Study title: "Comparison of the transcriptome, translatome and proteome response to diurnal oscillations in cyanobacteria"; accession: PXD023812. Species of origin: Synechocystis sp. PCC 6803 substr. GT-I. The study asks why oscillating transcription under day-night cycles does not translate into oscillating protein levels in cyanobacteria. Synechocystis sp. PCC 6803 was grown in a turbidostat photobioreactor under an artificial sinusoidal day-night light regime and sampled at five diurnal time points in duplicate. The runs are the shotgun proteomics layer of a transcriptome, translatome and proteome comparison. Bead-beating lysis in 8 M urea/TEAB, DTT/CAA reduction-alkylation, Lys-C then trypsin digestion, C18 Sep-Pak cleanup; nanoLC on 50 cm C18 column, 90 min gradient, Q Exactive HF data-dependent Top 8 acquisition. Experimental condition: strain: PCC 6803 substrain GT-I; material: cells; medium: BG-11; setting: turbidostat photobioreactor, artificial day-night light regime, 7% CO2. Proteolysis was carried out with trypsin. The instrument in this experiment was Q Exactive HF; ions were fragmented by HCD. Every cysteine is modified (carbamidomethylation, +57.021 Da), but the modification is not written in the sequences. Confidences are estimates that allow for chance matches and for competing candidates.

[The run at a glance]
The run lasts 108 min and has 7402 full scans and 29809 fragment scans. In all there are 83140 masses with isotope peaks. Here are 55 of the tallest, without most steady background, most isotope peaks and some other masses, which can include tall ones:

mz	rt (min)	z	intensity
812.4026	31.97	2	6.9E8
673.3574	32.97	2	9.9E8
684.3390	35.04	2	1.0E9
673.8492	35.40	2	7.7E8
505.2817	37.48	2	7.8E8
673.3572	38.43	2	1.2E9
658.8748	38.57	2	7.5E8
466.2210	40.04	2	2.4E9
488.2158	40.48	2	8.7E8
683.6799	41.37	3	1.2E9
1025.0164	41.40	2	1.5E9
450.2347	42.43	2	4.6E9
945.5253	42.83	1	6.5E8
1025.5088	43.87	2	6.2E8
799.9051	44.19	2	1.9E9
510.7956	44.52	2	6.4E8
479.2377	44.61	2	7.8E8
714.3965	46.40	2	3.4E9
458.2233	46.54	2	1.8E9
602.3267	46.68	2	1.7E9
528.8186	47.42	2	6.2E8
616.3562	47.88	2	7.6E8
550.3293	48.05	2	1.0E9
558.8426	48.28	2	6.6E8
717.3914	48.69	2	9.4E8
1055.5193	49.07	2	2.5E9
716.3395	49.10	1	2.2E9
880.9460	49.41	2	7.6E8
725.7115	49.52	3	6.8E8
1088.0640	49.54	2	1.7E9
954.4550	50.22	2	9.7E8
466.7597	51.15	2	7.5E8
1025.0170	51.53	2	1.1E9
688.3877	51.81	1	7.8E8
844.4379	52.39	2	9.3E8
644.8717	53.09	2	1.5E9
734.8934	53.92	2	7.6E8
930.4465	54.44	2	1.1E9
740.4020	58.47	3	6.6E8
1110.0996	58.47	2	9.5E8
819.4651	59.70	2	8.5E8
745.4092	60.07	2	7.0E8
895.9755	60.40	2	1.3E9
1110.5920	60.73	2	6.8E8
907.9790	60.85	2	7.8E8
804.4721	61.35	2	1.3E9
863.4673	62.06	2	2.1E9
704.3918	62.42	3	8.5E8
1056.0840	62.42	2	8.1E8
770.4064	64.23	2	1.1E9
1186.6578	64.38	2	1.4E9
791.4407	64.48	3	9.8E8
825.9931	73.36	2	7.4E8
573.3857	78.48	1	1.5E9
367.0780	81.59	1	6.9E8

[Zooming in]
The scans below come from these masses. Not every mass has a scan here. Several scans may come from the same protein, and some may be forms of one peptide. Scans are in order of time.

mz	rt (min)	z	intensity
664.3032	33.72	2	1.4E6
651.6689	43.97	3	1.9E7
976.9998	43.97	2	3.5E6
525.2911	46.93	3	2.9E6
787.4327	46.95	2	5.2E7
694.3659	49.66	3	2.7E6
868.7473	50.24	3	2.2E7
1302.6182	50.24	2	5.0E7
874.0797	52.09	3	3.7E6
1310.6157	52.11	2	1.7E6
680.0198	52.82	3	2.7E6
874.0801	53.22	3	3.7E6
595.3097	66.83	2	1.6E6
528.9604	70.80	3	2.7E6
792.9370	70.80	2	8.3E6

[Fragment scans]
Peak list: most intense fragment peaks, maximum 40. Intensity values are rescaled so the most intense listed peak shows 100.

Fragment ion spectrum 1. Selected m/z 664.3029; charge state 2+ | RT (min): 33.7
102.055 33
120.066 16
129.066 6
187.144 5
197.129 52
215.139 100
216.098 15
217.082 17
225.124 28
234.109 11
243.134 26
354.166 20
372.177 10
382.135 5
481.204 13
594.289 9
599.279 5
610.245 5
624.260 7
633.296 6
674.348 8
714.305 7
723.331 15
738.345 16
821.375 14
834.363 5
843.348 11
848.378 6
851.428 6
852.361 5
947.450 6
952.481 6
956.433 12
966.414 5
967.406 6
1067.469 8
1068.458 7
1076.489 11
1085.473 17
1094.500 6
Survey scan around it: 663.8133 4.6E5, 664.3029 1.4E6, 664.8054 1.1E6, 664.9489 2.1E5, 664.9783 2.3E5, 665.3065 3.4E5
Fragment assignments:
| m/z | ion |
|---|---|
| 102.055 | a1 |
| 120.066 | y1 |
| 215.139 | a2 |
| 216.098 | y2-H2O |
| 217.082 | y2-NH3 |
| 225.124 | b2-H2O |
| 234.109 | y2 |
| 243.134 | b2 |
| 354.166 | b3-H2O |
| 372.177 | b3 |
| 382.135 | internal EDH |
| 481.204 | internal EDHV |
| 599.279 | y5 |
| 714.305 | y6 |
| 843.348 | y7 |
| 848.378 | b7-H2O |
| 947.450 | b8-H2O |
| 956.433 | y8 |
| 1067.469 | y9-H2O |
| 1068.458 | y9-NH3 |
| 1076.489 | b9-H2O |
| 1085.473 | y9 |
| 1094.500 | b9 |
Candidate peptides:
  EIELEDHVENT - 99%
Source protein: Chaperonin GroEL 1 (groEL1, Q05972)

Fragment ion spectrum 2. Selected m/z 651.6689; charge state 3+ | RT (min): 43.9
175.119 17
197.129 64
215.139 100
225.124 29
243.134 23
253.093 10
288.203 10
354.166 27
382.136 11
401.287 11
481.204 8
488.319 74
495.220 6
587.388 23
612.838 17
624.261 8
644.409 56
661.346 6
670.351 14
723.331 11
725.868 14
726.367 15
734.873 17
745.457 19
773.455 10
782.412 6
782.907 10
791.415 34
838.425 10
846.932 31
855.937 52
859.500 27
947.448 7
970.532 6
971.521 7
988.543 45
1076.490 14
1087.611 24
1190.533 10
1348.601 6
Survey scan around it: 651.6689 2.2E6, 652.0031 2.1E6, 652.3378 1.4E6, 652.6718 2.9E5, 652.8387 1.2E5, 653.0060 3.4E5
Compared with scan 1, the neutral mass is about 625.39 Da heavier. The peaks in common include scan 1's b2. Shifted by that mass: scan 1's y1 to 745.457 (y7 here), y2 to 859.500 (y8 here).
Fragment assignments:
| m/z | ion |
|---|---|
| 175.119 | y1 |
| 215.139 | a2 |
| 225.124 | b2-H2O |
| 243.134 | b2 |
| 253.093 | internal DH |
| 288.203 | y2 |
| 354.166 | b3-H2O |
| 382.136 | internal EDH |
| 401.287 | y3 |
| 481.204 | internal EDHV |
| 488.319 | y4 |
| 495.220 | internal LEDH |
| 587.388 | y5 |
| 612.838 | y11^2 |
| 644.409 | y6 |
| 661.346 | y12-H2O^2 |
| 670.351 | y12^2 |
| 725.868 | y13-H2O^2 |
| 726.367 | y13-NH3^2 |
| 734.873 | y13^2 |
| 745.457 | y7 |
| 782.412 | y14-H2O^2 |
| 782.907 | y14-NH3^2 |
| 791.415 | y14^2 |
| 846.932 | y15-H2O^2 |
| 855.937 | y15^2 |
| 859.500 | y8 |
| 947.448 | b8-H2O |
| 970.532 | y9-H2O |
| 971.521 | y9-NH3 |
| 988.543 | y9 |
| 1076.490 | b9-H2O |
| 1087.611 | y10 |
| 1190.533 | b10-H2O |
| 1348.601 | b12-H2O |
Candidate peptides:
  EIELEDHVENTGVSLIR - 99%
Source protein: Chaperonin GroEL 1 (groEL1, Q05972)

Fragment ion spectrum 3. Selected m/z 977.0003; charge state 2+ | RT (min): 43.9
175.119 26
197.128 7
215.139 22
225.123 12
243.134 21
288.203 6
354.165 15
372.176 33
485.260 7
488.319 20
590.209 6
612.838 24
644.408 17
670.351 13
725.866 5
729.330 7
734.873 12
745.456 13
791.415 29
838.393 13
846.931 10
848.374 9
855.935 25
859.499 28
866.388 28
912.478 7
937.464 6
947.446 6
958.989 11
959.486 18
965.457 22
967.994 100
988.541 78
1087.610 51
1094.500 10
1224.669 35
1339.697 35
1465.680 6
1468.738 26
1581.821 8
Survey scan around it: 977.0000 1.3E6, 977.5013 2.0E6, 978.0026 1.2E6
Same neutral mass as scan 2, at another charge and at about the same time. Shared peaks include that scan's y8, y9, y10, y11^2, y12^2, y13^2, y14^2 and y15^2.
Fragment assignments:
| m/z | ion |
|---|---|
| 175.119 | y1 |
| 215.139 | a2 |
| 225.123 | b2-H2O |
| 243.134 | b2 |
| 288.203 | y2 |
| 354.165 | b3-H2O |
| 372.176 | b3 |
| 485.260 | b4 |
| 488.319 | y4 |
| 612.838 | y11^2 |
| 644.408 | y6 |
| 670.351 | y12^2 |
| 725.866 | y13-H2O^2 |
| 729.330 | b6 |
| 734.873 | y13^2 |
| 745.456 | y7 |
| 791.415 | y14^2 |
| 838.393 | a7 |
| 846.931 | y15-H2O^2 |
| 848.374 | b7-H2O |
| 855.935 | y15^2 |
| 859.499 | y8 |
| 866.388 | b7 |
| 912.478 | y16^2 |
| 937.464 | a8 |
| 947.446 | b8-H2O |
| 965.457 | b8 |
| 967.994 | parent-H2O^2 |
| 988.541 | y9 |
| 1087.610 | y10 |
| 1094.500 | b9 |
| 1224.669 | y11 |
| 1339.697 | y12 |
| 1465.680 | b13 |
| 1468.738 | y13 |
| 1581.821 | y14 |
Candidate peptides:
  EIELEDHVENTGVSLIR - 99%
Source protein: Chaperonin GroEL 1 (groEL1, Q05972)

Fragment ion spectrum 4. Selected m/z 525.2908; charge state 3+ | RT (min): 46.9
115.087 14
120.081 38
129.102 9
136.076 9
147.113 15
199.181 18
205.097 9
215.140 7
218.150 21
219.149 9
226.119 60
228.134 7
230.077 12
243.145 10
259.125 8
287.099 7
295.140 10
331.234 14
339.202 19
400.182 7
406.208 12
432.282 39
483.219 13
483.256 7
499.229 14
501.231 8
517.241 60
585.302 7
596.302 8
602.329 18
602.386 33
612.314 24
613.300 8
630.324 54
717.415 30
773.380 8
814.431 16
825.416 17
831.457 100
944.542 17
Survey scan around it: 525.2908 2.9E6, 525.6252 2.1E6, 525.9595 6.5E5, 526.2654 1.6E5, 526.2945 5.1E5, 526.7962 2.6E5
Fragment assignments:
| m/z | ion |
|---|---|
| 120.081 | immonium F |
| 129.102 | y1-H2O |
| 147.113 | y1 |
| 205.097 | b2 |
| 215.140 | internal IT |
| 218.150 | y2 |
| 226.119 | internal PQ |
| 228.134 | internal IN |
| 230.077 | internal ND |
| 287.099 | internal NDG |
| 331.234 | y3 |
| 339.202 | internal PQI |
| 400.182 | internal INDG |
| 432.282 | y4 |
| 499.229 | b5-H2O |
| 517.241 | b5 |
| 602.329 | a6 |
| 602.386 | y6 |
| 612.314 | b6-H2O |
| 613.300 | b6-NH3 |
| 630.324 | b6 |
| 717.415 | y7 |
| 814.431 | y8-NH3 |
| 831.457 | y8 |
| 944.542 | y9 |
Candidate peptides:
  FGSPQIINDGITIAK - 99%
Source protein: Chaperonin GroEL 1 (groEL1, Q05972)

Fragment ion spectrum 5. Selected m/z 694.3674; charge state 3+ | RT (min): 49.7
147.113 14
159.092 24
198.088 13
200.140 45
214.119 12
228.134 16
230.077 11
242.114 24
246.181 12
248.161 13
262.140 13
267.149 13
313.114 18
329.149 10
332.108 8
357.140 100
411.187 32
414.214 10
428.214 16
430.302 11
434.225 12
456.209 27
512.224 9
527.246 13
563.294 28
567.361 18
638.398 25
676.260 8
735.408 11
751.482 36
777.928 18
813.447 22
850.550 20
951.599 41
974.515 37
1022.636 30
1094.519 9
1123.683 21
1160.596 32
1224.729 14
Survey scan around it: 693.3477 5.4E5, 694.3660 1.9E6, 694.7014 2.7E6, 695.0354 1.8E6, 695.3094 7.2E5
Fragment assignments:
| m/z | ion |
|---|---|
| 147.113 | y1 |
| 214.119 | a2 |
| 228.134 | internal VAG |
| 230.077 | internal ND |
| 242.114 | b2 |
| 246.181 | y2 |
| 329.149 | a3 |
| 357.140 | b3 |
| 428.214 | a4 |
| 430.302 | y4 |
| 456.209 | b4 |
| 527.246 | b5 |
| 567.361 | y5 |
| 638.398 | y6 |
| 751.482 | y7 |
| 777.928 | y16^2 |
| 813.447 | y17^2 |
| 850.550 | y8 |
| 951.599 | y9 |
| 1022.636 | y10 |
| 1123.683 | y11 |
| 1224.729 | y12 |
Candidate peptides:
  [Delta:H(2)C(2)]-TNDVAGDGTTTATVLAHAIVK - 90%
Source protein: Chaperonin GroEL 1 (groEL1, Q05972)

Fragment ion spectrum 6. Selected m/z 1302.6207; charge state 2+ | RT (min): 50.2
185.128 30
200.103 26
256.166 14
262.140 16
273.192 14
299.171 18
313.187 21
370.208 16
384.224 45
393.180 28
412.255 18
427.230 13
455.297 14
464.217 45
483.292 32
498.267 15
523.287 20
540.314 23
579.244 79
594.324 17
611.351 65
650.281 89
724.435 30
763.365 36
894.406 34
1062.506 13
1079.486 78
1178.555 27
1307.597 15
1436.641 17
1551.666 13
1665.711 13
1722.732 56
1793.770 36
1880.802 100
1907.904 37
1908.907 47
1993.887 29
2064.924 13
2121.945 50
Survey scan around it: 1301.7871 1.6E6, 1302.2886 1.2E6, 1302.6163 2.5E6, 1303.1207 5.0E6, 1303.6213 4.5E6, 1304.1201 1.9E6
Fragment assignments:
| m/z | ion |
|---|---|
| 185.128 | b2 |
| 200.103 | internal AQ |
| 256.166 | b3 |
| 262.140 | y2 |
| 299.171 | internal AQV |
| 313.187 | internal IAQ |
| 384.224 | b4 |
| 393.180 | y3 |
| 412.255 | internal IAQV |
| 455.297 | a5 |
| 464.217 | y4 |
| 483.292 | b5 |
| 523.287 | b6-NH3 |
| 540.314 | b6 |
| 579.244 | y5 |
| 594.324 | b7-NH3 |
| 611.351 | b7 |
| 650.281 | y6 |
| 724.435 | b8 |
| 763.365 | y7 |
| 894.406 | y8 |
| 1079.486 | y10 |
| 1178.555 | y11 |
| 1307.597 | y12 |
| 1436.641 | y13 |
| 1551.666 | y14 |
| 1665.711 | y15 |
| 1722.732 | y16 |
| 1793.770 | y17 |
| 1880.802 | y18 |
| 1993.887 | y19 |
| 2064.924 | y20 |
| 2121.945 | y21 |
Candidate peptides:
  AIAQVGAISAGNDEEVGQMIAN[Deamidated]AMDK - 99%
Source protein: Chaperonin GroEL 1 (groEL1, Q05972)

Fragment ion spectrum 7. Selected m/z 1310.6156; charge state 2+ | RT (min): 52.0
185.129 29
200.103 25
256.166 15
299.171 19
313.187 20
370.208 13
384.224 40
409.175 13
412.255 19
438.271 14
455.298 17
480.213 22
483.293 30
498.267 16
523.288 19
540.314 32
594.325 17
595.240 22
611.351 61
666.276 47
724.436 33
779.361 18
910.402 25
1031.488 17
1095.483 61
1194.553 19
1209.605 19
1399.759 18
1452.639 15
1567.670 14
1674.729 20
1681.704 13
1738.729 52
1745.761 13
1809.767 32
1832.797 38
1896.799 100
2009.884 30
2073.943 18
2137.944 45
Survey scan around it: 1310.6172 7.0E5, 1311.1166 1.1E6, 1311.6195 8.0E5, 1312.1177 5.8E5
Against scan 6, this peptide measures about 15.99 Da heavier. The peaks in common include that scan's b2, b3, b4, b5, b6, b7 and b8. Shifted by that mass: that scan's y3 to 409.175, y4 to 480.213, y5 to 595.240, y6 to 666.276, y7 to 779.361.
Fragment assignments:
| m/z | ion |
|---|---|
| 185.129 | b2 |
| 200.103 | internal AQ |
| 256.166 | b3 |
| 299.171 | internal AQV |
| 313.187 | internal IAQ |
| 384.224 | b4 |
| 409.175 | y3 |
| 412.255 | internal IAQV |
| 455.298 | a5 |
| 480.213 | y4 |
| 483.293 | b5 |
| 523.288 | b6-NH3 |
| 540.314 | b6 |
| 594.325 | b7-NH3 |
| 595.240 | y5 |
| 611.351 | b7 |
| 666.276 | y6 |
| 724.436 | b8 |
| 779.361 | y7 |
| 910.402 | y8 |
| 1031.488 | y10-CH4SO |
| 1095.483 | y10 |
| 1194.553 | y11 |
| 1452.639 | y13 |
| 1567.670 | y14 |
| 1674.729 | y16-CH4SO |
| 1681.704 | y15 |
| 1738.729 | y16 |
| 1745.761 | y17-CH4SO |
| 1809.767 | y17 |
| 1832.797 | y18-CH4SO |
| 1896.799 | y18 |
| 2009.884 | y19 |
| 2073.943 | y21-CH4SO |
| 2137.944 | y21 |
Candidate peptides:
  AIAQVGAISAGNDEEVGQMIAN[Deamidated]AM[Oxidation]DK - 99%
Source protein: Chaperonin GroEL 1 (groEL1, Q05972)

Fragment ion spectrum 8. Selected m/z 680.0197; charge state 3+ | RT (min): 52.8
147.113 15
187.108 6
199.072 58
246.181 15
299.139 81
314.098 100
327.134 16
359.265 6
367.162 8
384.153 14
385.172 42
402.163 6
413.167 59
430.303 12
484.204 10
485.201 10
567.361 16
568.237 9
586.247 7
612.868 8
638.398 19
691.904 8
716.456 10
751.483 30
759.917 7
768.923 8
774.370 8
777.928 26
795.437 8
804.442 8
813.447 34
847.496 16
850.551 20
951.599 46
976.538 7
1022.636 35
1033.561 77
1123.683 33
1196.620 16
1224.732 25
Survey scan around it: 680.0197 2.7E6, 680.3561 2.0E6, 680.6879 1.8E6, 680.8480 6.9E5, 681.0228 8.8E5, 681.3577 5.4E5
Compared with scan 5, the neutral mass is about 43.04 Da lighter. Recurring here: scan 5's y7, y8, y9, y10, y11, y12, y16^2 and y17^2. Shifted by that mass: scan 5's b2 to 199.072, b3 to 314.098, b4 to 413.167, b5 to 484.204.
Fragment assignments:
| m/z | ion |
|---|---|
| 147.113 | y1 |
| 199.072 | b2 |
| 246.181 | y2 |
| 314.098 | b3 |
| 359.265 | y3 |
| 385.172 | a4 |
| 413.167 | b4 |
| 430.303 | y4 |
| 484.204 | b5 |
| 567.361 | y5 |
| 612.868 | y12^2 |
| 638.398 | y6 |
| 691.904 | y14^2 |
| 751.483 | y7 |
| 768.923 | y16-H2O^2 |
| 777.928 | y16^2 |
| 804.442 | y17-H2O^2 |
| 813.447 | y17^2 |
| 850.551 | y8 |
| 951.599 | y9 |
| 1022.636 | y10 |
| 1123.683 | y11 |
| 1224.732 | y12 |
Candidate peptides:
  TN[Ammonia-loss]DVAGDGTTTATVLAHAIVK - 75%
  something unlisted - 25%
Source protein: Chaperonin GroEL 1 (groEL1, Q05972), if the peptide is right

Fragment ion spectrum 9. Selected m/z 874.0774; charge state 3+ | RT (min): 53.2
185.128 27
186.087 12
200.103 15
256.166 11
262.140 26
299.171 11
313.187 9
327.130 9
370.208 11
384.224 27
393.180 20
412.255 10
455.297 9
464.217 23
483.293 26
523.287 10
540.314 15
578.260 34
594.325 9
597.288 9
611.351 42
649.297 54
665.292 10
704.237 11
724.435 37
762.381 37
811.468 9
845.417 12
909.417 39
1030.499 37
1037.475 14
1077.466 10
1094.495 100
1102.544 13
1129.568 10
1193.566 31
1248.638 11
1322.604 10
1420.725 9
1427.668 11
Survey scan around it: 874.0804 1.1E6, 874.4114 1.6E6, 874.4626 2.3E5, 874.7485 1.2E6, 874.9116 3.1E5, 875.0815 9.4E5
The same neutral mass as scan 7, at another charge. A modification may sit on another residue here, which would move the fragments between the two sites. Shared peaks include that scan's b2, b3, b4, b5, b6, b7 and b8.
Fragment assignments:
| m/z | ion |
|---|---|
| 185.128 | b2 |
| 186.087 | internal GQ |
| 200.103 | internal AQ |
| 256.166 | b3 |
| 262.140 | y2 |
| 299.171 | internal AQV |
| 313.187 | internal IAQ |
| 370.208 | internal IANA |
| 384.224 | b4 |
| 393.180 | y3 |
| 412.255 | internal IAQV |
| 455.297 | a5 |
| 464.217 | y4 |
| 483.293 | b5 |
| 523.287 | b6-NH3 |
| 540.314 | b6 |
| 578.260 | y5 |
| 594.325 | b7-NH3 |
| 597.288 | y11^2 |
| 611.351 | b7 |
| 649.297 | y6 |
| 724.435 | b8 |
| 762.381 | y7 |
| 811.468 | b9 |
| 845.417 | y8-CH4SO |
| 909.417 | y8 |
| 1030.499 | y10-CH4SO |
| 1037.475 | y9 |
| 1077.466 | y10-NH3 |
| 1094.495 | y10 |
| 1129.568 | y11-CH4SO |
| 1193.566 | y11 |
| 1322.604 | y12 |
| 1427.668 | b15 |
Candidate peptides:
  AIAQVGAISAGN[Deamidated]DEEVGQM[Oxidation]IANAMDK - 90%
Source protein: Chaperonin GroEL 1 (groEL1, Q05972)

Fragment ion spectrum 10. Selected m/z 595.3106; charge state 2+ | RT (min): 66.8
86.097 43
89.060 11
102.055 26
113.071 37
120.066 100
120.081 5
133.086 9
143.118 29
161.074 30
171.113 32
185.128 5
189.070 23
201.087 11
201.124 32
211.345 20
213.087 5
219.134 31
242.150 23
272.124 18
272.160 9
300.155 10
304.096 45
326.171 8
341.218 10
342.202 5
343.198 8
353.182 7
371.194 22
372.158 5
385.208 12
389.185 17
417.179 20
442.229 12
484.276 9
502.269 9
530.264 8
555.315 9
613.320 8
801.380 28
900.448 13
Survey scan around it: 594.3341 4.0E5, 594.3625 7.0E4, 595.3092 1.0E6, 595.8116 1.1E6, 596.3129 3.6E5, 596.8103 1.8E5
Fragment assignments:
| m/z | ion |
|---|---|
| 86.097 | immonium L/I |
| 102.055 | y1-H2O |
| 120.066 | y1 |
| 143.118 | internal AV-CO |
| 161.074 | a2 |
| 171.113 | internal AV |
| 185.128 | internal LA |
| 189.070 | b2 |
| 201.087 | internal AE |
| 201.124 | y2-H2O |
| 219.134 | y2 |
| 242.150 | internal AVA |
| 272.124 | internal AEA |
| 272.160 | y3-H2O |
| 300.155 | internal EAV |
| 304.096 | b3 |
| 341.218 | internal AVAV |
| 342.202 | internal DIL |
| 371.194 | internal AEAV |
| 385.208 | internal LAEA |
| 389.185 | a4 |
| 417.179 | b4 |
| 502.269 | a5 |
| 530.264 | b5 |
| 801.380 | b8 |
| 900.448 | b9 |
Candidate peptides:
  GMDILAEAVAVT - 99%
Source protein: Chaperonin GroEL 1 (groEL1, Q05972)

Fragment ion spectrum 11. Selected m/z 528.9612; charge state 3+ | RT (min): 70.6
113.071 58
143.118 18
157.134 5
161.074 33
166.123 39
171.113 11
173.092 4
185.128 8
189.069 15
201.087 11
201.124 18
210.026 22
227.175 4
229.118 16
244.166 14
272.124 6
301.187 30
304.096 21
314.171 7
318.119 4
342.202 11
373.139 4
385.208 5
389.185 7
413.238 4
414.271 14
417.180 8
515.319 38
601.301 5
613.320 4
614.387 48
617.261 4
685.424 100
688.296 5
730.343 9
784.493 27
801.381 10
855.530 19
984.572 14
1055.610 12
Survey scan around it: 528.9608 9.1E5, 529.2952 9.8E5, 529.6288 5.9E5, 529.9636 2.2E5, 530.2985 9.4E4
Compared with scan 10, the neutral mass is about 395.26 Da heavier. The peaks in common include that scan's b2, b3, b4 and b8. Shifted by that mass: scan 10's y1 to 515.319 (y5 here), y2 to 614.387 (y6 here).
Fragment assignments:
| m/z | ion |
|---|---|
| 143.118 | internal AV-CO |
| 157.134 | internal LA-CO |
| 161.074 | a2 |
| 171.113 | internal AV |
| 173.092 | internal AE-CO |
| 185.128 | internal LA |
| 189.069 | b2 |
| 201.087 | internal AE |
| 201.124 | internal VT |
| 227.175 | internal IL |
| 229.118 | internal DI |
| 244.166 | y2 |
| 272.124 | internal AEA |
| 301.187 | y3 |
| 304.096 | b3 |
| 314.171 | internal LAE |
| 342.202 | internal DIL |
| 385.208 | internal LAEA |
| 389.185 | a4 |
| 413.238 | internal DILA |
| 414.271 | y4 |
| 417.180 | b4 |
| 515.319 | y5 |
| 601.301 | b6 |
| 614.387 | y6 |
| 685.424 | y7 |
| 730.343 | b7 |
| 784.493 | y8 |
| 801.381 | b8 |
| 855.530 | y9 |
| 984.572 | y10 |
| 1055.610 | y11 |
Candidate peptides:
  GMDILAEAVAVTLGPK - 99%
Source protein: Chaperonin GroEL 1 (groEL1, Q05972)

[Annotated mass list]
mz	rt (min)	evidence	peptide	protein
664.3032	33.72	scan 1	EIELEDHVENT	groEL1
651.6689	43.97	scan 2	EIELEDHVENTGVSLIR	groEL1
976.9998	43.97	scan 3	EIELEDHVENTGVSLIR	groEL1
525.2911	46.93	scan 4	FGSPQIINDGITIAK	groEL1
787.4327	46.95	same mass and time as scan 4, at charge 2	FGSPQIINDGITIAK	groEL1
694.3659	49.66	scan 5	[Delta:H(2)C(2)]-TNDVAGDGTTTATVLAHAIVK	groEL1
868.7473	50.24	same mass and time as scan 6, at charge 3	AIAQVGAISAGNDEEVGQMIAN[Deamidated]AMDK	groEL1
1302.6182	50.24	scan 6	AIAQVGAISAGNDEEVGQMIAN[Deamidated]AMDK	groEL1
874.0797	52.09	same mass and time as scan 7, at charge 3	AIAQVGAISAGNDEEVGQMIAN[Deamidated]AM[Oxidation]DK	groEL1
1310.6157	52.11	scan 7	AIAQVGAISAGNDEEVGQMIAN[Deamidated]AM[Oxidation]DK	groEL1
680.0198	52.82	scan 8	TN[Ammonia-loss]DVAGDGTTTATVLAHAIVK (uncertain)	groEL1, if the peptide is right
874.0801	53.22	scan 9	AIAQVGAISAGN[Deamidated]DEEVGQM[Oxidation]IANAMDK	groEL1
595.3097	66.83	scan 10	GMDILAEAVAVT	groEL1
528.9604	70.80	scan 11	GMDILAEAVAVTLGPK	groEL1
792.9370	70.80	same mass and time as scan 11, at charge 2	GMDILAEAVAVTLGPK	groEL1

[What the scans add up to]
- Scans 1, 2, 3, 4, 5, 6, 7, 9, 10 and 11: 7 peptides of Chaperonin GroEL 1 (groEL1, Q05972). These scans cover residues 18-33, 43-74, 80-100 and 142-167 of its 541 residues. Scan 8 may belong here too.